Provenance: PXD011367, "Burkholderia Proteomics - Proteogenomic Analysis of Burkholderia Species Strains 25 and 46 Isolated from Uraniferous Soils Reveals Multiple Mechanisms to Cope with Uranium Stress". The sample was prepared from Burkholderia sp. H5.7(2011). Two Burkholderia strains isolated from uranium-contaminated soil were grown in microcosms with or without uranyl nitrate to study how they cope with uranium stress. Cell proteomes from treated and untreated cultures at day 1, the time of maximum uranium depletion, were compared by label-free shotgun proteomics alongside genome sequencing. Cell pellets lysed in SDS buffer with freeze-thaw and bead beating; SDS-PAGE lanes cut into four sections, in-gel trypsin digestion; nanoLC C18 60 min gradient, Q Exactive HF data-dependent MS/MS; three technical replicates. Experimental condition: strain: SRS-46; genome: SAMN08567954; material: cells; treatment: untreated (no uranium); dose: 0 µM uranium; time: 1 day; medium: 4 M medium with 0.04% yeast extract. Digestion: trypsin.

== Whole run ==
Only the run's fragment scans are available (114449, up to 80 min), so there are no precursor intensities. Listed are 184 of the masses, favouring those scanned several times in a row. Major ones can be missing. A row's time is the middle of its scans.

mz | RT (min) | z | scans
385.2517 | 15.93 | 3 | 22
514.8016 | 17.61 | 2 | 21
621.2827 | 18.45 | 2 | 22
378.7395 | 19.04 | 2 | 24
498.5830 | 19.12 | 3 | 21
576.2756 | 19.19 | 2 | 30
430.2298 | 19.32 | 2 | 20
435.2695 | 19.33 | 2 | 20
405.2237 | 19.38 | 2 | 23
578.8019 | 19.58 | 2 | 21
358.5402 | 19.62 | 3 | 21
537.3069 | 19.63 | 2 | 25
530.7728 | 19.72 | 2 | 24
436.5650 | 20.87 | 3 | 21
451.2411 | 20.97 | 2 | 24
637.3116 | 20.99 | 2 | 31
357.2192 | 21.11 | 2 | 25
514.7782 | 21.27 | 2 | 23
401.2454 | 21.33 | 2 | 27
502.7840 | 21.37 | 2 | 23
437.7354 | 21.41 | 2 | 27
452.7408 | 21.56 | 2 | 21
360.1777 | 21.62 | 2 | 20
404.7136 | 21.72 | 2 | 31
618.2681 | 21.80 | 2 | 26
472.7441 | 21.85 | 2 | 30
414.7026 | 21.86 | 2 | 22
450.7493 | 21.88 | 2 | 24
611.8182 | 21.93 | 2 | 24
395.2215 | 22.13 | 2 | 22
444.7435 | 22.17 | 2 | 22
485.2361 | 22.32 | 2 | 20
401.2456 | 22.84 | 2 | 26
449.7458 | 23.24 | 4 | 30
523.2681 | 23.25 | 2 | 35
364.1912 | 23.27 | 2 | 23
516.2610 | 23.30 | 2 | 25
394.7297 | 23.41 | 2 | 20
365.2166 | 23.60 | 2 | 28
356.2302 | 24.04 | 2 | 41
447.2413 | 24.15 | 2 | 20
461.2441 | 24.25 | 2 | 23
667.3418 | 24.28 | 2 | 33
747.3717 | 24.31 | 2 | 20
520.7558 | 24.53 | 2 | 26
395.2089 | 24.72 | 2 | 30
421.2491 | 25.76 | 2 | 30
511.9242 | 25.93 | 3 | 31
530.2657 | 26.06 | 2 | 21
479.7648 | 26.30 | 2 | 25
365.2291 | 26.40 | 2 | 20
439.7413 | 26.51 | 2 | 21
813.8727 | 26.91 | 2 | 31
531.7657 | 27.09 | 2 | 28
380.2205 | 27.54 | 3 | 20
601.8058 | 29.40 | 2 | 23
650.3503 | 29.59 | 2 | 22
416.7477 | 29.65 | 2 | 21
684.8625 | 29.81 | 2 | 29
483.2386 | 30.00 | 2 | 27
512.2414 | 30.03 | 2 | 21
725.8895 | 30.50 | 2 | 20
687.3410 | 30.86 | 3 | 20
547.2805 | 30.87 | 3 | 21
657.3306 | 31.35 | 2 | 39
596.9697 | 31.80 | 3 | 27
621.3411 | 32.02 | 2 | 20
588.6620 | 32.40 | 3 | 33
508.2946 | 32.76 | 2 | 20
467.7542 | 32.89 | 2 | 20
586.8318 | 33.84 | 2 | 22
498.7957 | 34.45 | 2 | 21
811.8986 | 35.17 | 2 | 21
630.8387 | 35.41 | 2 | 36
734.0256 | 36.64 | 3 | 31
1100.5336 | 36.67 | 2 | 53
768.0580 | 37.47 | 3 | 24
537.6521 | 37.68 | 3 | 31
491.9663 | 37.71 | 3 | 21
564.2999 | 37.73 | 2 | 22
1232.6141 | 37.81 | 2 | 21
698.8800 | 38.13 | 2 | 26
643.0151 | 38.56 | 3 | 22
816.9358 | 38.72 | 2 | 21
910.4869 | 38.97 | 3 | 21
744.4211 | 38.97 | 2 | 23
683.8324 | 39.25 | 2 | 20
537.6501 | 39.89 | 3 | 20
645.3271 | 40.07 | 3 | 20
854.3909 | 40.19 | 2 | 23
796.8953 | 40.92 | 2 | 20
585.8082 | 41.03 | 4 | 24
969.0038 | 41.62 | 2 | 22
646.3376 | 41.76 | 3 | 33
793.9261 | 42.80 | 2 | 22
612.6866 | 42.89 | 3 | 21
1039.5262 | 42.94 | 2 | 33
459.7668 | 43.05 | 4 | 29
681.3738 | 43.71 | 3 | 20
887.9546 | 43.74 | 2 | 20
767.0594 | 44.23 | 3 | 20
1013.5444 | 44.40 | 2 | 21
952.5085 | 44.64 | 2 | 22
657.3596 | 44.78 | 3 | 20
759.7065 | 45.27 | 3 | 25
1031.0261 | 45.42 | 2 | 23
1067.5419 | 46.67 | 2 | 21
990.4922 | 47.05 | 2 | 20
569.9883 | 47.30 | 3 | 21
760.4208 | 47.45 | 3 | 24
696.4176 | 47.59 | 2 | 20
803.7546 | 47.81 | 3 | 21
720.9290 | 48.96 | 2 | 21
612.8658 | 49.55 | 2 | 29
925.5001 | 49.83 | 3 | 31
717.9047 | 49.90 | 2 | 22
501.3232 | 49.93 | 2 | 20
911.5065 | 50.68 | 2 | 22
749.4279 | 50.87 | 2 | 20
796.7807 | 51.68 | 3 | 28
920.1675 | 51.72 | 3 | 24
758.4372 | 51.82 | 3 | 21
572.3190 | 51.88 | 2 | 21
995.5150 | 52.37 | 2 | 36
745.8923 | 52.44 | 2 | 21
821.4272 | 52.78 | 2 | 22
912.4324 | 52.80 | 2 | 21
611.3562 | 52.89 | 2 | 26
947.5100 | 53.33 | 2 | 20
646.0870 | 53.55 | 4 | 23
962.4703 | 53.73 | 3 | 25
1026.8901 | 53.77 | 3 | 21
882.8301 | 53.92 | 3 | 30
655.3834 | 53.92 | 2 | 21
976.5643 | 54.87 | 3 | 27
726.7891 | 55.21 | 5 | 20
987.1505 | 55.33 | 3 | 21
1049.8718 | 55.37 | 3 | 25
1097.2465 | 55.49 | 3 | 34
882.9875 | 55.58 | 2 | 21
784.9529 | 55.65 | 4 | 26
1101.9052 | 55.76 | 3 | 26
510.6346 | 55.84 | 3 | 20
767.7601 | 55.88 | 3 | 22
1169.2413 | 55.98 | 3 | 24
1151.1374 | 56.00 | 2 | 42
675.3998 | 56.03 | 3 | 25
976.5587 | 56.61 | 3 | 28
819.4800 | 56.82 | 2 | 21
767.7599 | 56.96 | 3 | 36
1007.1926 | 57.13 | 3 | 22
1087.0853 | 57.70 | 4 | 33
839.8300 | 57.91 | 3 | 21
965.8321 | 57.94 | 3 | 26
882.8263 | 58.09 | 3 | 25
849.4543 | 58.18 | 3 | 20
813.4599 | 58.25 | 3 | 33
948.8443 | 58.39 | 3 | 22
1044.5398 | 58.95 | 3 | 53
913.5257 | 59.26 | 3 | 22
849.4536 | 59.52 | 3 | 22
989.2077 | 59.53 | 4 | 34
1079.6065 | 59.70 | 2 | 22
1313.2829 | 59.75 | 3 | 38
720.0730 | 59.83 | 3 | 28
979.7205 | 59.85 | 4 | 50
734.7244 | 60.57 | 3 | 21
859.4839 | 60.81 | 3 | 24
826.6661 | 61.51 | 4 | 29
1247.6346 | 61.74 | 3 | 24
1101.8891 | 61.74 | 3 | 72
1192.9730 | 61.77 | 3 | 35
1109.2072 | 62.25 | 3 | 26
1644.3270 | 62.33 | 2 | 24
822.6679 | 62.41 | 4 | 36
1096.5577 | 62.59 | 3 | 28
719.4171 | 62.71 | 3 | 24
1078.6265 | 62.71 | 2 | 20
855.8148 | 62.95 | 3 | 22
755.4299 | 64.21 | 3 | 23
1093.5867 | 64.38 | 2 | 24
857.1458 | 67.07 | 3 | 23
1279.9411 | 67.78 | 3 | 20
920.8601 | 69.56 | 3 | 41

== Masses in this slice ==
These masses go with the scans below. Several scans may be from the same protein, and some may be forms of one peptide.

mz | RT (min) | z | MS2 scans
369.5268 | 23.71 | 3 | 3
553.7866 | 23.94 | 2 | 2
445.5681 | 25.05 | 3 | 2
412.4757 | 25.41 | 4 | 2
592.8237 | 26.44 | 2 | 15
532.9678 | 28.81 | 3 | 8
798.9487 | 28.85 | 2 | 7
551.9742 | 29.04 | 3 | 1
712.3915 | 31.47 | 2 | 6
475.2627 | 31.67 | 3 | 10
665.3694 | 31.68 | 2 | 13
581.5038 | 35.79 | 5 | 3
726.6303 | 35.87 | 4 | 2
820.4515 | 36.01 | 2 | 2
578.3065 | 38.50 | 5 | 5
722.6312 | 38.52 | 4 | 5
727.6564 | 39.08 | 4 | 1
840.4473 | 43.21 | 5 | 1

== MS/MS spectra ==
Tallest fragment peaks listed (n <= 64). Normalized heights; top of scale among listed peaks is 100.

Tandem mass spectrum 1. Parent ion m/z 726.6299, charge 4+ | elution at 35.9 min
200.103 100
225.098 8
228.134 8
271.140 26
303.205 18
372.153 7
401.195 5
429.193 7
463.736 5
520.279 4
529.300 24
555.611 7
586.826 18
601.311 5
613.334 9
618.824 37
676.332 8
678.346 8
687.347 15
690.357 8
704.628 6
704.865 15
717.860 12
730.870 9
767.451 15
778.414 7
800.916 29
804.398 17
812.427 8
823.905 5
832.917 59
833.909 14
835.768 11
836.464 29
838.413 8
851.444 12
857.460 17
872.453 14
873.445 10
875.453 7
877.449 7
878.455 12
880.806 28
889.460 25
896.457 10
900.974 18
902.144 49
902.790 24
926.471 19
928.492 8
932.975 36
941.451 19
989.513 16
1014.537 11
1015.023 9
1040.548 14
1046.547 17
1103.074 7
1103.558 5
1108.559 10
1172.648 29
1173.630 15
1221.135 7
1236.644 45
Match: AQAQGDKLNLSLGFSHPVVHQM(ox)PEGVK
How sure: confident, 99%
Fragment ions: 200.103 is b2+, 225.098 is internal-SH, 228.134 is internal-LN, 271.140 is b3+, 303.205 is y3+, 372.153 is internal-AQGD, 463.736 is b9++, 520.279 is b10++, 529.300 is y5+, 555.611 is y15+++, 586.826 is y11-CH4SO++, 618.824 is y11++, 676.332 is y6+, 678.346 is y12-H2O++, 687.347 is y12++, 730.870 is y13++, 778.414 is y21+++, 800.916 is y15-CH4SO++, 804.398 is y7+, 812.427 is b8+, 823.905 is y15-H2O++, 832.917 is y15++, 835.768 is y23+++, 857.460 is y16-CH4SO++, 877.449 is y8-CH4SO+, 878.455 is y24+++, 889.460 is y16++, 900.974 is y17-CH4SO++, 902.144 is y25+++, 926.471 is b9+, 932.975 is y17++, 941.451 is y8+, 989.513 is y18++, 1014.537 is y19-CH4SO++, 1046.547 is y19++, 1103.074 is y20++, 1108.559 is b11-H2O+, 1172.648 is y11-CH4SO+, 1236.644 is y11+

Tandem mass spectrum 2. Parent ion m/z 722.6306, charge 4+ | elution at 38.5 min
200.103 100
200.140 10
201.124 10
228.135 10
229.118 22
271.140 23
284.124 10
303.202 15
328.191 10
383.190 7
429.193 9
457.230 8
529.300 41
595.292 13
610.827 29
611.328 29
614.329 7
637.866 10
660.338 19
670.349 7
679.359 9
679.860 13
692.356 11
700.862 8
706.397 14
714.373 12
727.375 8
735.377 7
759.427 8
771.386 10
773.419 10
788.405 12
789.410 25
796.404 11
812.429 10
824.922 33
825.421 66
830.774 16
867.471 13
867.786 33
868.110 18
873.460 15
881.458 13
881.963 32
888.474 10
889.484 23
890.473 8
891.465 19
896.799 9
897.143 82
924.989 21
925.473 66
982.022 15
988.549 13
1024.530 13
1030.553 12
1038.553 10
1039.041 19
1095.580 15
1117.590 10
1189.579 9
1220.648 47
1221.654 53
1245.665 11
Relative to scan 1, the neutral mass is about 16.00 Da lighter. Recurring here: that scan's b2+, b3+, b8+, y3+ and y5+. Shifted by that mass, divided by the ion's charge: scan 1's y6+ to 660.338, y7+ to 788.405, y8+ to 925.473, y11+ to 1220.648, y11++ to 610.827.
Match: AQAQGDKLNLSLGFSHPVVHQMPEGVK
How sure: confident, 99%
Fragment ions: 200.103 is b2+, 200.140 is internal-LN-CO, 201.124 is internal-LS, 228.135 is internal-LN, 271.140 is b3+, 284.124 is internal-PEG, 303.202 is y3+, 529.300 is y5+, 610.827 is y11++, 611.328 is b12-H2O++, 660.338 is y6+, 670.349 is y12-H2O++, 679.359 is y12++, 679.860 is y12++ isotope, 692.356 is internal-PVVHQM, 788.405 is y7+, 796.404 is y14++, 812.429 is b8+, 824.922 is y15++, 825.421 is b16-H2O++, 881.458 is y16++, 896.799 is y25+++, 924.989 is y17++, 925.473 is y8+, 982.022 is b19++, 1024.530 is y9+, 1038.553 is y19++, 1220.648 is y11+, 1221.654 is b12-H2O+

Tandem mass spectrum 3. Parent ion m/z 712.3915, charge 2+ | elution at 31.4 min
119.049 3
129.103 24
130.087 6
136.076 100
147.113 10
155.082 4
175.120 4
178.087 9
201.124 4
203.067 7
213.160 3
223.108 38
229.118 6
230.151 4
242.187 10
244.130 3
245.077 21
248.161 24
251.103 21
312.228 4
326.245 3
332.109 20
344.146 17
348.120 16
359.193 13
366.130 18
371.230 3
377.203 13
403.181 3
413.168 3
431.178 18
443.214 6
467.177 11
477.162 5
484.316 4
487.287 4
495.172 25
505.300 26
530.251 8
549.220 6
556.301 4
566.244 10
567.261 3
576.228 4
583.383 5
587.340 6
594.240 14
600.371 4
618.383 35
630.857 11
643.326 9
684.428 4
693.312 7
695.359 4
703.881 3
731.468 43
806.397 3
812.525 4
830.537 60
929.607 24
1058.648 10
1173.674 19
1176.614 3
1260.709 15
Match: YSDEVVILKETK
How sure: confident, 99%
Fragment ions: 129.103 is y1-H2O+, 130.087 is y1-NH3+, 136.076 is imm Y, 147.113 is y1+, 201.124 is internal-EV-CO, 203.067 is internal-SD, 213.160 is internal-VI, 223.108 is a2+, 229.118 is internal-EV, 230.151 is y2-H2O+, 242.187 is internal-LK, 245.077 is internal-DE, 248.161 is y2+, 251.103 is b2+, 312.228 is internal-VVI, 326.245 is internal-VIL, 332.109 is internal-SDE, 344.146 is internal-DEV, 348.120 is b3-H2O+, 359.193 is y3-H2O+, 366.130 is b3+, 371.230 is internal-LKE, 377.203 is y3+, 431.178 is internal-SDEV, 443.214 is internal-DEVV, 467.177 is a4+, 477.162 is b4-H2O+, 484.316 is internal-ILKE, 487.287 is y4-H2O+, 495.172 is b4+, 505.300 is y4+, 566.244 is a5+, 576.228 is b5-H2O+, 587.340 is y10++, 594.240 is b5+, 600.371 is y5-H2O+, 618.383 is y5+, 630.857 is y11++, 693.312 is b6+, 703.881 is prec-NH3++, 731.468 is y6+, 806.397 is b7+, 812.525 is y7-H2O+, 830.537 is y7+, 929.607 is y8+, 1058.648 is y9+, 1173.674 is y10+, 1176.614 is b10+, 1260.709 is y11+

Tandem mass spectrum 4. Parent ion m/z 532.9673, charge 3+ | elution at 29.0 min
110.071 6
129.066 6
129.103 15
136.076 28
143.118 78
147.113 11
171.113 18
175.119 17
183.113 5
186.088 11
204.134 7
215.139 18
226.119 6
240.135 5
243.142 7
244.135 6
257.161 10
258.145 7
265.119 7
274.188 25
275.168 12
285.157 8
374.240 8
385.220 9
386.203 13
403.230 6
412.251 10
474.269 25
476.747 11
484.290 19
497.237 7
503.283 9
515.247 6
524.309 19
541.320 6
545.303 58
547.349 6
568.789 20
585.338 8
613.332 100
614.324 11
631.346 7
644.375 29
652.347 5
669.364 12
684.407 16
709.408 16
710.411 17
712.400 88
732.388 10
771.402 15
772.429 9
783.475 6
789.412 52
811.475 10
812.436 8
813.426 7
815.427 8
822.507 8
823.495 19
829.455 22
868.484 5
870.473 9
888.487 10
Match: GINKQQVGQVAAEVR
How sure: confident, 99%
Fragment ions: 143.118 is a2+, 171.113 is b2+, 175.119 is y1+, 257.161 is a3+, 274.188 is y2+, 285.157 is b3+, 385.220 is y3-H2O+, 386.203 is y3-NH3+, 403.230 is y3+, 474.269 is y4+, 545.303 is y5+, 644.375 is y6+, 652.347 is b6-NH3+, 669.364 is b6+, 772.429 is y7+, 812.436 is y8-NH3+, 829.455 is y8+
Apparently also in the isolation window: RVEVEVVGTQEVQK/3 at m/z 533.96, with 147.113 is y1+, 374.240 is y3+, 484.290 is b4+, 503.283 is y4+, 613.332 is b5+, 631.346 is y5+, 712.400 is b6+, 732.388 is y6+, 789.412 is y7+, 888.487 is y8+

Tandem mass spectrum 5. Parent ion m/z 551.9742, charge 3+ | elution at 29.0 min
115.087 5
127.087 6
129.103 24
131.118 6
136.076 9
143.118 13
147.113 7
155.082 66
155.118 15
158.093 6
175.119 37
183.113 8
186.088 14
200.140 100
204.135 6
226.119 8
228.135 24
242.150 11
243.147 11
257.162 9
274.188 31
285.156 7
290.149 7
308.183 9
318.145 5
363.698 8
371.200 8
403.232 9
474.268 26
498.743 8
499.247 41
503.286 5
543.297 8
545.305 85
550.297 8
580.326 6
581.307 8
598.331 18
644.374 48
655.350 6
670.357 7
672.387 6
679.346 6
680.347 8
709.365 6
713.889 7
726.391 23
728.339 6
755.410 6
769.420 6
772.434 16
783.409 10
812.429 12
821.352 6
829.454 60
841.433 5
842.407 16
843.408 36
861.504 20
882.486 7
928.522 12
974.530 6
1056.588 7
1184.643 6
Compared with scan 4, this peptide measures about 57.02 Da heavier. Recurring here: that scan's y1+, y2+, y3+, y4+, y5+, y6+, y7+ and y8+. Shifted by that mass: that scan's b2+ to 228.135, b6+ to 726.391.
Match: (cam)-GINKQQVGQVAAEVR
How sure: leaning, 75%
Other candidates: other (doubtful, 25%)
Fragment ions: 158.093 is y1-NH3+, 175.119 is y1+, 186.088 is internal-GQ, 200.140 is a2+, 228.135 is b2+, 242.150 is internal-VAA, 243.147 is internal-NK, 257.162 is y2-NH3+, 274.188 is y2+, 285.156 is internal-QVG, 363.698 is b6++, 403.232 is y3+, 474.268 is y4+, 545.305 is y5+, 580.326 is b5-H2O+, 581.307 is b5-NH3+, 598.331 is b5+, 644.374 is y6+, 709.365 is b6-NH3+, 713.889 is y13++, 726.391 is b6+, 755.410 is y7-NH3+, 772.434 is y7+, 812.429 is y8-NH3+, 829.454 is y8+, 882.486 is b8+, 928.522 is y9+, 1056.588 is y10+, 1184.643 is y11+

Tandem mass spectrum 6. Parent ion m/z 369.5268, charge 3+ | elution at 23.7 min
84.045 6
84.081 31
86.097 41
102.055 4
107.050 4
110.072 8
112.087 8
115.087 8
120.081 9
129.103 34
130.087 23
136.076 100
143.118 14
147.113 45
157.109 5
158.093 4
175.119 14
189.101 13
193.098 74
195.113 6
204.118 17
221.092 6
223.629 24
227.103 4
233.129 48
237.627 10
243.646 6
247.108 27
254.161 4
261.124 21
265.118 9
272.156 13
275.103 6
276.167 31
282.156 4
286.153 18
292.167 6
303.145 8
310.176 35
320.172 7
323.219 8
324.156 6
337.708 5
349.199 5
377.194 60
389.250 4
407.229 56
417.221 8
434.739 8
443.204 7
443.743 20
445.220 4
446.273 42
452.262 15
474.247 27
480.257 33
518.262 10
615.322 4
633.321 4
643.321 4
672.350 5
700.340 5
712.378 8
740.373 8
Match: GYRPPEPYK
How sure: confident, 99%
Fragment ions: 84.045 is imm E-H2O, 84.081 is imm K-NH3, 102.055 is imm E, 112.087 is imm R-NH3, 129.103 is y1-H2O+, 130.087 is y1-NH3+, 136.076 is imm Y, 147.113 is y1+, 189.101 is b3++, 193.098 is a2+, 195.113 is internal-PP, 204.118 is y3++, 221.092 is b2+, 227.103 is internal-PE, 233.129 is internal-PY-CO, 237.627 is b4++, 254.161 is internal-RP, 261.124 is internal-PY, 286.153 is b5++, 292.167 is y2-H2O+, 310.176 is y2+, 320.172 is internal-YR, 324.156 is internal-PPE, 349.199 is a3+, 377.194 is b3+, 407.229 is y3+, 434.739 is y7-H2O++, 443.743 is y7++, 474.247 is b4+, 480.257 is internal-RPPE, 518.262 is y4-H2O+, 633.321 is y5+, 672.350 is a6+, 700.340 is b6+

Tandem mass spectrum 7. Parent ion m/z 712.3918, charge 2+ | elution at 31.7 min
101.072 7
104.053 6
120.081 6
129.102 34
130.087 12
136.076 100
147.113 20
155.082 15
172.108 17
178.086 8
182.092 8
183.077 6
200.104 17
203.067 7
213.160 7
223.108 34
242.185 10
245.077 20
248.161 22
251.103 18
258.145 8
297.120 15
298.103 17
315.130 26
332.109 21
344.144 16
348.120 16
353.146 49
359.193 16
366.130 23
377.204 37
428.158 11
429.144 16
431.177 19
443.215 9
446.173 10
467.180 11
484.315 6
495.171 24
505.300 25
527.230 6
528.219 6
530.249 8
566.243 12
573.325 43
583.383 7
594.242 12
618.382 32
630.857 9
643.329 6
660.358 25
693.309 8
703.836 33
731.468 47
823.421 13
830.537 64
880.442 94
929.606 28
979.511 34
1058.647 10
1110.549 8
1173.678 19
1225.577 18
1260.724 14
The same precursor as scan 3 and at about the same time. Shared peaks include scan 3's y4+, y5+, y6+, y7+, y8+, y9+, y10+ and y11++.
Match: YSDEVVILKETK
How sure: confident, 99%
Fragment ions: 129.102 is y1-H2O+, 130.087 is y1-NH3+, 136.076 is imm Y, 147.113 is y1+, 203.067 is internal-SD, 213.160 is internal-VI, 223.108 is a2+, 242.185 is internal-LK, 245.077 is internal-DE, 248.161 is y2+, 251.103 is b2+, 258.145 is internal-KE, 332.109 is internal-SDE, 344.144 is internal-DEV, 348.120 is b3-H2O+, 359.193 is y3-H2O+, 366.130 is b3+, 377.204 is y3+, 431.177 is internal-SDEV, 443.215 is internal-DEVV, 467.180 is a4+, 484.315 is internal-ILKE, 495.171 is b4+, 505.300 is y4+, 566.243 is a5+, 594.242 is b5+, 618.382 is y5+, 630.857 is y11++, 693.309 is b6+, 731.468 is y6+, 830.537 is y7+, 929.606 is y8+, 1058.647 is y9+, 1173.678 is y10+

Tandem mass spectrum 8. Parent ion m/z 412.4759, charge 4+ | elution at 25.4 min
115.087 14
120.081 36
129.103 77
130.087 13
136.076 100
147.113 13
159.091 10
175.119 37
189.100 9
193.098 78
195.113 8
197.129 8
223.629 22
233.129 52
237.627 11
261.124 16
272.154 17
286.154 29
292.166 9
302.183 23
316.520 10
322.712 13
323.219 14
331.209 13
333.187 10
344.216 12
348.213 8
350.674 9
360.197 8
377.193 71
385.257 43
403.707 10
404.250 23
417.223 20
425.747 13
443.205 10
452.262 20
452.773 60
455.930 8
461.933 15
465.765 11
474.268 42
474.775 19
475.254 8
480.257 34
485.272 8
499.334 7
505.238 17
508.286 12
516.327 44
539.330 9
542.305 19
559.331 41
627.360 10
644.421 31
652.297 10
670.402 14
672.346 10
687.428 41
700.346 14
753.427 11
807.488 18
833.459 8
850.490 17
Compared with scan 6, this peptide measures about 540.32 Da heavier. Shared peaks include scan 6's b3+, b3++, b4++, b5++ and b6+. Shifted by that mass: scan 6's y1+ to 687.428 (y6+ here), y2+ to 850.490 (y7+ here).
Match: GYRPPEPYKGK(carb)GVR
How sure: leaning, 65%
Other candidates: GYRPPEPYK(carb)GKGVR (doubtful, 20%)
Fragment ions, assuming the first: 136.076 is imm Y, 175.119 is y1+, 189.100 is b3++, 193.098 is a2+, 195.113 is internal-PP, 233.129 is internal-PY-CO, 237.627 is b4++, 261.124 is internal-PY, 286.154 is b5++, 292.166 is internal-YK, 316.520 is y8+++, 331.209 is y3+, 344.216 is y6++, 350.674 is b6++, 377.193 is b3+, 417.223 is internal-YRP, 425.747 is y7++, 465.765 is y8-NH3++, 480.257 is internal-RPPE, 542.305 is y5-NH3+, 559.331 is y5+, 670.402 is y6-NH3+, 672.346 is a6+, 687.428 is y6+, 700.346 is b6+, 833.459 is y7-NH3+, 850.490 is y7+

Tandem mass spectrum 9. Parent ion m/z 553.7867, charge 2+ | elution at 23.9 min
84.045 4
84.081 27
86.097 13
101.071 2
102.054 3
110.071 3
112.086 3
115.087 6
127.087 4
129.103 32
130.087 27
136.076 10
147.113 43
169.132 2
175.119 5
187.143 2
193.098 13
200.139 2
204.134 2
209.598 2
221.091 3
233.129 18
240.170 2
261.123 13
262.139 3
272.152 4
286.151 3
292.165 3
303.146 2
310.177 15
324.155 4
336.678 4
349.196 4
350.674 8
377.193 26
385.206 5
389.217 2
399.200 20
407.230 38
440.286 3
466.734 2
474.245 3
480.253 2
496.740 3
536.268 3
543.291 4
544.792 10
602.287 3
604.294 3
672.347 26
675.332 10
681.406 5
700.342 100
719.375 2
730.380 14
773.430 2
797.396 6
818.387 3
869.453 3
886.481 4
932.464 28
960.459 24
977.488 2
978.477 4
The same neutral mass as scan 6, in a different charge state and at about the same time. Shared peaks include scan 6's b2+, b3+, b4+, b5++, b6+, y1+, y2+ and y3+.
Match: GYRPPEPYK
How sure: confident, 99%
Fragment ions: 84.045 is imm E-H2O, 84.081 is imm K-NH3, 102.054 is imm E, 112.086 is imm R-NH3, 129.103 is y1-H2O+, 130.087 is y1-NH3+, 136.076 is imm Y, 147.113 is y1+, 193.098 is a2+, 221.091 is b2+, 233.129 is internal-PY-CO, 261.123 is internal-PY, 286.151 is b5++, 292.165 is y2-H2O+, 310.177 is y2+, 324.155 is internal-PPE, 349.196 is a3+, 350.674 is b6++, 377.193 is b3+, 389.217 is y3-H2O+, 399.200 is b7++, 407.230 is y3+, 474.245 is b4+, 536.268 is y4+, 672.347 is a6+, 700.342 is b6+, 730.380 is y6+, 797.396 is b7+, 869.453 is y7-NH3+, 886.481 is y7+, 932.464 is a8+, 960.459 is b8+

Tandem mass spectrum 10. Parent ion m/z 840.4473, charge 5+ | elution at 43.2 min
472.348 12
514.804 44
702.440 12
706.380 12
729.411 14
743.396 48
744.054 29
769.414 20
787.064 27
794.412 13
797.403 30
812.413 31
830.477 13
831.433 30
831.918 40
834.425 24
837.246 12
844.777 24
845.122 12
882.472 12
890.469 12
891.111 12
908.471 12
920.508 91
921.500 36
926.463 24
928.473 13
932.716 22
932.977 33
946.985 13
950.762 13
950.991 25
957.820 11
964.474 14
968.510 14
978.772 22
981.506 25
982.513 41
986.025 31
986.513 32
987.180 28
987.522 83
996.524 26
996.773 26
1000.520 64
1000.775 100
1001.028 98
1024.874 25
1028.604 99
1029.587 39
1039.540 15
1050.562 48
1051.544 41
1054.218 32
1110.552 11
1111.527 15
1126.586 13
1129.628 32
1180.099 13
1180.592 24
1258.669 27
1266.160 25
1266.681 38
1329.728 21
Compared with scan 1, this peptide measures about 1294.71 Da heavier. The peaks in common include scan 1's b8+ and b9+. Moved by the same mass, divided by the ion's charge: scan 1's y11++ to 1266.160 (y23++ here), y15+++ to 987.180 (y27+++ here).
Match: AQAQGDKLNLSLGFSHPVVHQMPEGVKAETPTQTEIVIK
How sure: fairly confident, 90%
Fragment ions: 472.348 is y4+, 514.804 is y9++, 702.440 is y6+, 729.411 is y13++, 743.396 is b21+++, 787.064 is b22+++, 794.412 is b8-H2O+, 812.413 is b8+, 834.425 is b16++, 908.471 is b9-H2O+, 920.508 is y17++, 926.463 is b9+, 986.025 is y18++, 987.180 is y27+++, 987.522 is y27+++ isotope, 1024.874 is y28+++, 1028.604 is y9+, 1039.540 is b10+, 1050.562 is b20++, 1126.586 is b11+, 1129.628 is y10+, 1180.099 is b22++, 1180.592 is b22++ isotope, 1258.669 is y11+, 1266.160 is y23++, 1329.728 is y12+

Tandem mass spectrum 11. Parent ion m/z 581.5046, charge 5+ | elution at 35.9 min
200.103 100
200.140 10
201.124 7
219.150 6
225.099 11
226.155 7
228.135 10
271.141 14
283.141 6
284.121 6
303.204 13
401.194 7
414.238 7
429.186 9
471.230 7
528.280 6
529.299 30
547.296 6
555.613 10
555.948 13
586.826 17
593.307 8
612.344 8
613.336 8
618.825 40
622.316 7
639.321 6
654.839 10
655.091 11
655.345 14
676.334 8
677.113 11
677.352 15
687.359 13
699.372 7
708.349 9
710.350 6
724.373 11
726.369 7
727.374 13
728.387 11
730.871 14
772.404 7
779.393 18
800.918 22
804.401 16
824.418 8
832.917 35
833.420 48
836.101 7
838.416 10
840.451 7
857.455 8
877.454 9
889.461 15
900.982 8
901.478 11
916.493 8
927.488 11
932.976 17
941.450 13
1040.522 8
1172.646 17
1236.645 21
The same neutral mass as scan 1, at another charge and at about the same time. Shared peaks include scan 1's y11+, y11++, y12++, y13++, y15++, y15+++, y16++ and y17++.
Match: AQAQGDKLNLSLGFSHPVVHQM(ox)PEGVK
How sure: confident, 99%
Fragment ions: 200.103 is b2+, 200.140 is internal-LN-CO, 201.124 is internal-LS, 225.099 is internal-SH, 228.135 is internal-LN, 271.141 is b3+, 303.204 is y3+, 414.238 is y4-H2O+, 429.186 is internal-GFSH, 471.230 is y8++, 529.299 is y5+, 555.613 is y15+++, 555.948 is y15+++ isotope, 586.826 is y11-CH4SO++, 593.307 is y16+++, 618.825 is y11++, 622.316 is y17+++, 676.334 is y6+, 687.359 is y12++, 708.349 is internal-PVVHQM(ox), 730.871 is y13++, 800.918 is y15-CH4SO++, 804.401 is y7+, 832.917 is y15++, 833.420 is y15++ isotope, 857.455 is y16-CH4SO++, 877.454 is y8-CH4SO+, 889.461 is y16++, 932.976 is y17++, 941.450 is y8+, 1040.522 is y9+, 1172.646 is y11-CH4SO+, 1236.645 is y11+

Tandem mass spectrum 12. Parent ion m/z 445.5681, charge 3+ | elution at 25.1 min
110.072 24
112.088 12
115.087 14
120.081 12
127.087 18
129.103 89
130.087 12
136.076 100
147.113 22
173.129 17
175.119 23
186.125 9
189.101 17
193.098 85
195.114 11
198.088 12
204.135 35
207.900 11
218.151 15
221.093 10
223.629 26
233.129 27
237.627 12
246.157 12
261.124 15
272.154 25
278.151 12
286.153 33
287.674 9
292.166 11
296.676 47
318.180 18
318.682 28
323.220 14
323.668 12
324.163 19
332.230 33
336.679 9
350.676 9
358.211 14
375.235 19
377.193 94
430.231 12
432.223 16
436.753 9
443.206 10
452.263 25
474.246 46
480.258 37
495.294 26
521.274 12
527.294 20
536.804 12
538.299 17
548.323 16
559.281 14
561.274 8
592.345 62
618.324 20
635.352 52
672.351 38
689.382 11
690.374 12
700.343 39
Against scan 9, this peptide measures about 228.12 Da heavier. Recurring here: that scan's b2+, b3+, b4+, b5++, b6+, b6++ and y1+. Shifted by that mass: that scan's y2+ to 538.299 (y4+ here), y3+ to 635.352 (y5+ here).
Match: GYRPPEPYK(carb)GK
How sure: fairly confident, 90%
Fragment ions: 112.088 is imm R-NH3, 129.103 is y1-H2O+, 130.087 is y1-NH3+, 136.076 is imm Y, 147.113 is y1+, 186.125 is y2-H2O+, 189.101 is b3++, 193.098 is a2+, 195.114 is internal-PP, 204.135 is y2+, 221.093 is b2+, 233.129 is internal-PY-CO, 237.627 is b4++, 261.124 is internal-PY, 286.153 is b5++, 318.180 is y5++, 350.676 is b6++, 358.211 is y3-NH3+, 375.235 is y3+, 377.193 is b3+, 432.223 is internal-PYK(carb), 474.246 is b4+, 480.258 is internal-RPPE, 521.274 is y4-NH3+, 538.299 is y4+, 618.324 is y5-NH3+, 635.352 is y5+, 672.351 is a6+, 700.343 is b6+

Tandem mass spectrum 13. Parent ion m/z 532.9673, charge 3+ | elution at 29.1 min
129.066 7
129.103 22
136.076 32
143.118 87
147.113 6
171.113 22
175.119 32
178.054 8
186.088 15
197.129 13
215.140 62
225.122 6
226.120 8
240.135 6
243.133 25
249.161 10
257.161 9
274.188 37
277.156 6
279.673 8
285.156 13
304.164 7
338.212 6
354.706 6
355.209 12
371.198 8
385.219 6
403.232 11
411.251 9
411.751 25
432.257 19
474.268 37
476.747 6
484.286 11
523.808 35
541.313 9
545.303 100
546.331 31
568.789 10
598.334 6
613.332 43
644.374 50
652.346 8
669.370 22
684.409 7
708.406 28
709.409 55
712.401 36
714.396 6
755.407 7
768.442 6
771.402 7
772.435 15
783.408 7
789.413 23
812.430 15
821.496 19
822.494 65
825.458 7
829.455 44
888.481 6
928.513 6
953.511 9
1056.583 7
The same precursor as scan 4 and at about the same time. Shared peaks include that scan's y1+, y2+, y3+, y4+, y5+, y6+, y7+ and y8+.
Match: GINKQQVGQVAAEVR
How sure: confident, 99%
Fragment ions: 143.118 is a2+, 171.113 is b2+, 175.119 is y1+, 186.088 is internal-GQ, 257.161 is a3+, 274.188 is y2+, 285.156 is b3+, 385.219 is y3-H2O+, 403.232 is y3+, 474.268 is y4+, 541.313 is b5+, 545.303 is y5+, 644.374 is y6+, 652.346 is b6-NH3+, 669.370 is b6+, 755.407 is y7-NH3+, 768.442 is b7+, 772.435 is y7+, 812.430 is y8-NH3+, 825.458 is b8+, 829.455 is y8+, 953.511 is b9+, 1056.583 is y10+
Apparently also in the isolation window: RVEVEVVGTQEVQK/3 at m/z 533.96, with 147.113 is y1+, 484.286 is b4+, 613.332 is b5+, 712.401 is b6+, 789.413 is y7+, 888.481 is y8+

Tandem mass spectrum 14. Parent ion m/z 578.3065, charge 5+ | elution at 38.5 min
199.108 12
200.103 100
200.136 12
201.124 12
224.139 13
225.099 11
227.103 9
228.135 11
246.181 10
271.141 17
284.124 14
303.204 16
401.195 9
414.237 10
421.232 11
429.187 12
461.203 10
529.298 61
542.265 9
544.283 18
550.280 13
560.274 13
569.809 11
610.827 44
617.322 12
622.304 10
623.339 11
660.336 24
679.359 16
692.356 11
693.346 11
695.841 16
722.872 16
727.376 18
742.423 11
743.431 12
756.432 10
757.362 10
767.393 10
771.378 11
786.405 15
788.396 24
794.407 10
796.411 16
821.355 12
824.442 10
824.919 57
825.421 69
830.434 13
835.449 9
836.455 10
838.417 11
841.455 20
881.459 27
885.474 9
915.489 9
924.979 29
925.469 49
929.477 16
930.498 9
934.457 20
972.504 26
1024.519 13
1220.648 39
Same neutral mass as scan 2, in a different charge state and at about the same time. Recurring here: scan 2's y9+, y11+, y11++, y12++, y14++, y15++, y16++ and y17++.
Match: AQAQGDKLNLSLGFSHPVVHQMPEGVK
How sure: confident, 99%
Fragment ions: 199.108 is internal-PE-CO, 200.103 is b2+, 201.124 is internal-LS, 225.099 is internal-SH, 227.103 is internal-PE, 228.135 is internal-LN, 246.181 is y2+, 271.141 is b3+, 284.124 is internal-PEG, 303.204 is y3+, 414.237 is y4-H2O+, 429.187 is internal-GFSH, 529.298 is y5+, 550.280 is y15+++, 610.827 is y11++, 660.336 is y6+, 679.359 is y12++, 692.356 is internal-PVVHQM, 722.872 is y13++, 771.378 is y7-NH3+, 788.396 is y7+, 794.407 is b8-H2O+, 796.411 is y14++, 824.919 is y15++, 825.421 is b16-H2O++, 830.434 is y23+++, 881.459 is y16++, 924.979 is y17++, 925.469 is y8+, 972.504 is y18-H2O++, 1024.519 is y9+, 1220.648 is y11+

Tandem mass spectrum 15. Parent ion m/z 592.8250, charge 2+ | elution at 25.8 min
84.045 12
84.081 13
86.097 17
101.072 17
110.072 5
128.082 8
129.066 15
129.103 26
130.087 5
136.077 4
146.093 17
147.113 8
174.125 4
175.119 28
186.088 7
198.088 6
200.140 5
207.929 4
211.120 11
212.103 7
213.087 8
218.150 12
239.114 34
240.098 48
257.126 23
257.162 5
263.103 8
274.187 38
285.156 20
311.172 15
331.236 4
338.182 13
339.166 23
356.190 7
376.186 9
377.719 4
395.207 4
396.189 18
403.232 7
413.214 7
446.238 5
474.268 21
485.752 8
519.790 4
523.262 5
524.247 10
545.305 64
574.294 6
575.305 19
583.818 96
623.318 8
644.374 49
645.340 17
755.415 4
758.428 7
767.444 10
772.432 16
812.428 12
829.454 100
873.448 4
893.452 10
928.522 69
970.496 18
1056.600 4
Compared with scan 4, the neutral mass is about 412.24 Da lighter. Recurring here: scan 4's y1+, y2+, y3+, y4+, y5+, y6+, y7+ and y8+. Moved by the same mass: that scan's b6+ to 257.126 (b2+ here).
Match: QQVGQVAAEVR
How sure: confident, 99%
Fragment ions: 84.045 is imm E-H2O, 101.072 is a1+, 175.119 is y1+, 186.088 is internal-GQ, 239.114 is b2-H2O+, 240.098 is b2-NH3+, 257.126 is b2+, 257.162 is y2-NH3+, 274.187 is y2+, 285.156 is internal-QVG, 338.182 is b3-H2O+, 339.166 is b3-NH3+, 356.190 is b3+, 377.719 is y7-H2O++, 395.207 is b4-H2O+, 396.189 is b4-NH3+, 403.232 is y3+, 413.214 is b4+, 474.268 is y4+, 519.790 is y10-H2O++, 523.262 is b5-H2O+, 524.247 is b5-NH3+, 545.305 is y5+, 583.818 is prec-H2O++, 623.318 is b6-NH3+, 644.374 is y6+, 772.432 is y7+, 812.428 is y8-NH3+, 829.454 is y8+, 893.452 is b9-H2O+, 928.522 is y9+
Apparently also in the isolation window: QSPDIAQGVDR/2 at m/z 593.30, with 446.238 is y4+, 574.294 is y5+, 873.448 is y8+, 970.496 is y9+

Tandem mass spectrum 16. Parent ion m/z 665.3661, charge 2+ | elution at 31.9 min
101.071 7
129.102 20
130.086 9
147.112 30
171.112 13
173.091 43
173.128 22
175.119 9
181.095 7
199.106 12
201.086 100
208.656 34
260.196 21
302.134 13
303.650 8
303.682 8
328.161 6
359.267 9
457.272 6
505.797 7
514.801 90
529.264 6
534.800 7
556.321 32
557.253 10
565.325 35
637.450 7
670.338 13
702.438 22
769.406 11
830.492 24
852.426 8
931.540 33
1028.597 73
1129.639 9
Against scan 10, this peptide measures about 2868.48 Da lighter. Recurring here: that scan's y6+, y9+, y9++ and y10+.
Match: AETPTQTEIVIK
How sure: confident, 99%
Fragment ions: 101.071 is imm Q, 129.102 is y1-H2O+, 130.086 is y1-NH3+, 147.112 is y1+, 171.112 is internal-TP-CO, 173.091 is a2+, 181.095 is internal-TP-H2O, 199.106 is internal-TP, 201.086 is b2+, 260.196 is y2+, 302.134 is b3+, 359.267 is y3+, 457.272 is y8-H2O++, 505.797 is y9-H2O++, 514.801 is y9++, 556.321 is y10-H2O++, 557.253 is internal-PTQTE, 565.325 is y10++, 670.338 is internal-PTQTEI, 702.438 is y6+, 830.492 is y7+, 931.540 is y8+, 1028.597 is y9+, 1129.639 is y10+

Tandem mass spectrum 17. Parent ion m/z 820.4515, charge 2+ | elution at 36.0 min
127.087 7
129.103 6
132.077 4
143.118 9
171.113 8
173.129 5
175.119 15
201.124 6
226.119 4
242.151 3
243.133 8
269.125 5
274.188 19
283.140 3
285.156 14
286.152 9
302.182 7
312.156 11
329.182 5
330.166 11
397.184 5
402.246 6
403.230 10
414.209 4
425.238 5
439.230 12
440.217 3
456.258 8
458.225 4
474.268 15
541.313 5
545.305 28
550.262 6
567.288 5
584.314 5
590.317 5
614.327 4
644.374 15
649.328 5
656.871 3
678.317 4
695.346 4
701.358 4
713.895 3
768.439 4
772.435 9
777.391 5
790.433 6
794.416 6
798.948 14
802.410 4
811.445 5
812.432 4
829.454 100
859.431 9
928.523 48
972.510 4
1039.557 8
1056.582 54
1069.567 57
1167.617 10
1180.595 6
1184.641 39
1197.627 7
Against scan 4, this peptide measures about 43.01 Da heavier. Recurring here: scan 4's y1+, y2+, y3+, y4+, y5+, y6+, y7+ and y8+.
Match: GINK(carb)QQVGQVAAEVR
How sure: fairly confident, 90%
Fragment ions: 143.118 is a2+, 171.113 is b2+, 175.119 is y1+, 242.151 is internal-VAA, 274.188 is y2+, 285.156 is b3+, 286.152 is internal-NK(carb), 403.230 is y3+, 414.209 is internal-NK(carb)Q, 439.230 is b4-NH3+, 456.258 is b4+, 474.268 is y4+, 545.305 is y5+, 567.288 is b5-NH3+, 584.314 is b5+, 644.374 is y6+, 695.346 is b6-NH3+, 772.435 is y7+, 794.416 is b7-NH3+, 811.445 is b7+, 812.432 is y8-NH3+, 829.454 is y8+, 928.523 is y9+, 1039.557 is y10-NH3+, 1056.582 is y10+, 1167.617 is y11-NH3+, 1184.641 is y11+

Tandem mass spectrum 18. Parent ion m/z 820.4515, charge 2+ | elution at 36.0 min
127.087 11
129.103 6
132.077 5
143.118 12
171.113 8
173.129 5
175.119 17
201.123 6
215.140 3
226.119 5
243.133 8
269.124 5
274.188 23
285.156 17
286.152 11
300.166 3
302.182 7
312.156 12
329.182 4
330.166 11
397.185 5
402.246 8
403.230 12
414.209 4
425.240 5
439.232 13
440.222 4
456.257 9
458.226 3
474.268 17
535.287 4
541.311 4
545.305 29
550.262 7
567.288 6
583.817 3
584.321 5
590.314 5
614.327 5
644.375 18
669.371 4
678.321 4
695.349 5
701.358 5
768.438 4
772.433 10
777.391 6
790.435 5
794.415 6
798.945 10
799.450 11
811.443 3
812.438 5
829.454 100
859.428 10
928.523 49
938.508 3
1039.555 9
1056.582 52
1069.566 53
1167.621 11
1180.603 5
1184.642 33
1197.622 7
Match: unidentified

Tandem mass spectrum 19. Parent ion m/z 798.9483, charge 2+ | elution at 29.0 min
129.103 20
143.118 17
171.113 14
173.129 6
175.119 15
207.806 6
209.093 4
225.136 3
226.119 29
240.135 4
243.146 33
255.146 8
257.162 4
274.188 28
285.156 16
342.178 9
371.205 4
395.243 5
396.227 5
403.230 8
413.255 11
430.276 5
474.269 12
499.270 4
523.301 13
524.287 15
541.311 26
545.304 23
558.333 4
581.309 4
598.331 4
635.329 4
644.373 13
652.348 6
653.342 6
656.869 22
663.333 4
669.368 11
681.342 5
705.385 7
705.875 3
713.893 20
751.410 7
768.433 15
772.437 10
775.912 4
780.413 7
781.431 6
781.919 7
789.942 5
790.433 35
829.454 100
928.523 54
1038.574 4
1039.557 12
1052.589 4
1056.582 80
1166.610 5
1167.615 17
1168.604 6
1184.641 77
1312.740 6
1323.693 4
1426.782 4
Same neutral mass as scan 4, at another charge and at about the same time. The peaks in common include scan 4's y1+, y2+, y3+, y4+, y5+, y6+, y7+ and y8+.
Match: GINKQQVGQVAAEVR
How sure: confident, 99%
Fragment ions: 143.118 is a2+, 171.113 is b2+, 175.119 is y1+, 243.146 is internal-NK, 257.162 is a3+, 274.188 is y2+, 285.156 is b3+, 371.205 is internal-NKQ, 395.243 is b4-H2O+, 396.227 is b4-NH3+, 403.230 is y3+, 413.255 is b4+, 474.269 is y4+, 523.301 is b5-H2O+, 524.287 is b5-NH3+, 541.311 is b5+, 545.304 is y5+, 644.373 is y6+, 652.348 is b6-NH3+, 656.869 is y12++, 669.368 is b6+, 705.385 is y13-NH3++, 713.893 is y13++, 751.410 is b7-NH3+, 768.433 is b7+, 772.437 is y7+, 789.942 is prec-H2O++, 790.433 is prec-NH3++, 829.454 is y8+, 928.523 is y9+, 1038.574 is y10-H2O+, 1039.557 is y10-NH3+, 1052.589 is b10+, 1056.582 is y10+, 1167.615 is y11-NH3+, 1184.641 is y11+, 1312.740 is y12+, 1323.693 is b13+, 1426.782 is y13+

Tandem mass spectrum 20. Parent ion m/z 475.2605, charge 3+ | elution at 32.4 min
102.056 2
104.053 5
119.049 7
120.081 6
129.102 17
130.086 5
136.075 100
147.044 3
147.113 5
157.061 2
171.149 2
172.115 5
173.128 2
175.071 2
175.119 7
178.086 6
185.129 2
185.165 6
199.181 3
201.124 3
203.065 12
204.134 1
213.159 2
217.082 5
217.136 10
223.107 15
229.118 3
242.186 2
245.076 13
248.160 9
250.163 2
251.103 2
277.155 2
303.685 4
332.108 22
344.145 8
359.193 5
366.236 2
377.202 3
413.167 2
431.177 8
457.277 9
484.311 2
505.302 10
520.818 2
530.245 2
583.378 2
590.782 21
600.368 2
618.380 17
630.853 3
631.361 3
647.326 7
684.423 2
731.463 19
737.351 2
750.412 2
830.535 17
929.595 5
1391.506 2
Same neutral mass as scan 3, at another charge. The peaks in common include that scan's y2+, y3+, y4+, y5+, y6+, y7+, y8+ and y11++.
Match: YSDEVVILKETK
How sure: confident, 99%
Fragment ions: 102.056 is imm E, 129.102 is y1-H2O+, 130.086 is y1-NH3+, 136.075 is imm Y, 147.113 is y1+, 175.071 is internal-SD-CO, 185.165 is internal-VI-CO, 201.124 is internal-EV-CO, 203.065 is internal-SD, 213.159 is internal-VI, 217.082 is internal-DE-CO, 223.107 is a2+, 229.118 is internal-EV, 242.186 is internal-LK, 245.076 is internal-DE, 248.160 is y2+, 251.103 is b2+, 332.108 is internal-SDE, 344.145 is internal-DEV, 359.193 is y3-H2O+, 366.236 is y6++, 377.202 is y3+, 431.177 is internal-SDEV, 484.311 is internal-ILKE, 505.302 is y4+, 520.818 is y9-H2O++, 600.368 is y5-H2O+, 618.380 is y5+, 630.853 is y11++, 731.463 is y6+, 830.535 is y7+, 929.595 is y8+

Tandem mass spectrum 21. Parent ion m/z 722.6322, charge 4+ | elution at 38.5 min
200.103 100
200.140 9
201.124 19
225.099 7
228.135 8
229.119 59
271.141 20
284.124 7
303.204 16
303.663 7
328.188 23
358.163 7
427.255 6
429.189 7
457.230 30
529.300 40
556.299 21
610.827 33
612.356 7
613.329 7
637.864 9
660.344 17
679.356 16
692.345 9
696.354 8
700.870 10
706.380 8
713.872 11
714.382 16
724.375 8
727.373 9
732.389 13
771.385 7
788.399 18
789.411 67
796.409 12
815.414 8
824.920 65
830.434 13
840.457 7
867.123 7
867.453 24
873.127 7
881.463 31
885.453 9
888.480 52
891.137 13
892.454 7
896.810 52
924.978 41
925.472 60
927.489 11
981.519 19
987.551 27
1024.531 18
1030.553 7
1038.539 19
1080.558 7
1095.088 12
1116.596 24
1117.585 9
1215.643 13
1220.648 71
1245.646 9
Same neutral mass as scan 14, in a different charge state and at about the same time. Shared peaks include that scan's y11+, y11++, y12++, y14++, y15++, y16++, y17++ and y23+++.
Match: AQAQGDKLNLSLGFSHPVVHQMPEGVK
How sure: confident, 99%
Fragment ions: 200.103 is b2+, 200.140 is internal-LN-CO, 201.124 is internal-LS, 225.099 is internal-SH, 228.135 is internal-LN, 271.141 is b3+, 284.124 is internal-PEG, 303.204 is y3+, 429.189 is internal-GFSH, 529.300 is y5+, 610.827 is y11++, 660.344 is y6+, 679.356 is y12++, 713.872 is b14-NH3++, 788.399 is y7+, 796.409 is y14++, 824.920 is y15++, 830.434 is y23+++, 873.127 is y24+++, 881.463 is y16++, 896.810 is y25+++, 924.978 is y17++, 925.472 is y17++ isotope, 981.519 is y18++, 1024.531 is y9+, 1038.539 is y19++, 1095.088 is y20++, 1220.648 is y11+

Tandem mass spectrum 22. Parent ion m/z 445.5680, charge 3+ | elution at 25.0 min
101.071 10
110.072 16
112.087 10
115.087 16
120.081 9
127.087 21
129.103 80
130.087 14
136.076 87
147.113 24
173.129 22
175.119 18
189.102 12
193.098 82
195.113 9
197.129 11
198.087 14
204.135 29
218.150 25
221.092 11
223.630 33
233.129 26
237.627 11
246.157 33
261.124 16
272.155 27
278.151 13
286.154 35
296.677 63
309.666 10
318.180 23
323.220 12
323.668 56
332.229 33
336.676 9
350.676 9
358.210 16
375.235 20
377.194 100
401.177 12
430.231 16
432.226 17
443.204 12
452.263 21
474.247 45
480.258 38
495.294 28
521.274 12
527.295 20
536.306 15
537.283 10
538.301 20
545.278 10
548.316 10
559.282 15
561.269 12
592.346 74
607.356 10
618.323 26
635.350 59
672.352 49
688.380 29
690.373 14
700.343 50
The same precursor as scan 12 and at about the same time. Recurring here: that scan's b6+, b6++, y1+, y2+, y3+, y4+, y5+ and y5++.
Match: GYRPPEPYK(carb)GK
How sure: fairly confident, 90%
Fragment ions: 112.087 is imm R-NH3, 129.103 is y1-H2O+, 130.087 is y1-NH3+, 136.076 is imm Y, 147.113 is y1+, 189.102 is b3++, 193.098 is a2+, 195.113 is internal-PP, 204.135 is y2+, 221.092 is b2+, 233.129 is internal-PY-CO, 237.627 is b4++, 261.124 is internal-PY, 286.154 is b5++, 309.666 is y5-NH3++, 318.180 is y5++, 350.676 is b6++, 358.210 is y3-NH3+, 375.235 is y3+, 377.194 is b3+, 432.226 is internal-PYK(carb), 474.247 is b4+, 480.258 is internal-RPPE, 521.274 is y4-NH3+, 538.301 is y4+, 561.269 is internal-EPYK(carb), 618.323 is y5-NH3+, 635.350 is y5+, 672.352 is a6+, 700.343 is b6+

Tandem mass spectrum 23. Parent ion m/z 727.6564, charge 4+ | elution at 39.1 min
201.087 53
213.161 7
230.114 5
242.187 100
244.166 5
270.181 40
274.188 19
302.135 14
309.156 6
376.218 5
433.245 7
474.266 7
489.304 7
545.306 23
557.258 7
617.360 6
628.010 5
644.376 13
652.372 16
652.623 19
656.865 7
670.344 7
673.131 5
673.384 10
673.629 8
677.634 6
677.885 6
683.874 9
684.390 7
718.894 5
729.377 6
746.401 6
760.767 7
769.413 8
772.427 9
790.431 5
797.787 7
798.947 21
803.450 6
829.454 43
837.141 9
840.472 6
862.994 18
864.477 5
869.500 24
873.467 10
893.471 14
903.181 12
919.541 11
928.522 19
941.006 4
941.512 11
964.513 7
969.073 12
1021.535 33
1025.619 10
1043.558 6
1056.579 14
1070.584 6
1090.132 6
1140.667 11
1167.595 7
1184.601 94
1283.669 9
Relative to scan 19, the neutral mass is about 1310.71 Da heavier. The peaks in common include scan 19's y4+, y5+, y6+, y7+, y8+, y9+, y10+ and y12++.
Match: AETPTQTEIVIKGINKQQVGQVAAEVR
How sure: confident, 99%
Fragment ions: 201.087 is b2+, 213.161 is internal-IV, 230.114 is internal-TQ, 242.187 is internal-IK, 274.188 is y2+, 302.135 is b3+, 474.266 is y4+, 545.306 is y5+, 557.258 is internal-PTQTE, 644.376 is y6+, 652.372 is y24++++, 652.623 is y24++++ isotope, 656.865 is y12++, 670.344 is internal-PTQTEI, 677.634 is y25++++, 677.885 is y25++++ isotope, 760.767 is y21+++, 772.427 is y7+, 790.431 is y15-NH3++, 798.947 is y15++, 803.450 is y22+++, 829.454 is y8+, 837.141 is y23+++, 862.994 is y16++, 869.500 is y24+++, 903.181 is y25+++, 919.541 is y17++, 928.522 is y9+, 969.073 is y18++, 1025.619 is y19++, 1056.579 is y10+, 1090.132 is y20++, 1140.667 is y21++, 1167.595 is y11-NH3+

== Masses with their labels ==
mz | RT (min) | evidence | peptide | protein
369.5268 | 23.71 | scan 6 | GYRPPEPYK | rplF
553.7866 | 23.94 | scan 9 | GYRPPEPYK | rplF
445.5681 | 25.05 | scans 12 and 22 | GYRPPEPYK(carb)GK | rplF
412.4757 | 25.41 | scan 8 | GYRPPEPYKGK(carb)GVR (site uncertain) | rplF
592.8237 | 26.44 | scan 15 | QQVGQVAAEVR | rplF
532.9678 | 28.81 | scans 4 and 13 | GINKQQVGQVAAEVR | rplF
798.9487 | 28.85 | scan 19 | GINKQQVGQVAAEVR | rplF
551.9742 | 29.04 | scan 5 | (cam)-GINKQQVGQVAAEVR (uncertain) | rplF, if the peptide is right
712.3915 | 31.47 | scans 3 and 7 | YSDEVVILKETK | rplF
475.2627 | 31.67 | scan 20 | YSDEVVILKETK | rplF
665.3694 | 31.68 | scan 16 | AETPTQTEIVIK | rplF
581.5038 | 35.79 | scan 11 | AQAQGDKLNLSLGFSHPVVHQM(ox)PEGVK | rplF
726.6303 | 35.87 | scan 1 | AQAQGDKLNLSLGFSHPVVHQM(ox)PEGVK | rplF
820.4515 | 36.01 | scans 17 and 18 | GINK(carb)QQVGQVAAEVR | rplF
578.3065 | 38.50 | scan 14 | AQAQGDKLNLSLGFSHPVVHQMPEGVK | rplF
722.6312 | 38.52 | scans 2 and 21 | AQAQGDKLNLSLGFSHPVVHQMPEGVK | rplF
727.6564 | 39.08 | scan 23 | AETPTQTEIVIKGINKQQVGQVAAEVR | rplF
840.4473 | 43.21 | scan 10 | AQAQGDKLNLSLGFSHPVVHQMPEGVKAETPTQTEIVIK | rplF

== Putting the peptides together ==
- Scans 1, 2, 3, 4, 6, 7, 8, 9, 10, 11, 12, 13, 14, 15, 16, 17, 19, 20, 21, 22 and 23: 10 peptides of Large ribosomal subunit protein uL6 (rplF, A0A102WYP2, Burkholderia ubonensis). These scans cover residues 95-174 of its 176 residues. Scan 5 may belong here too.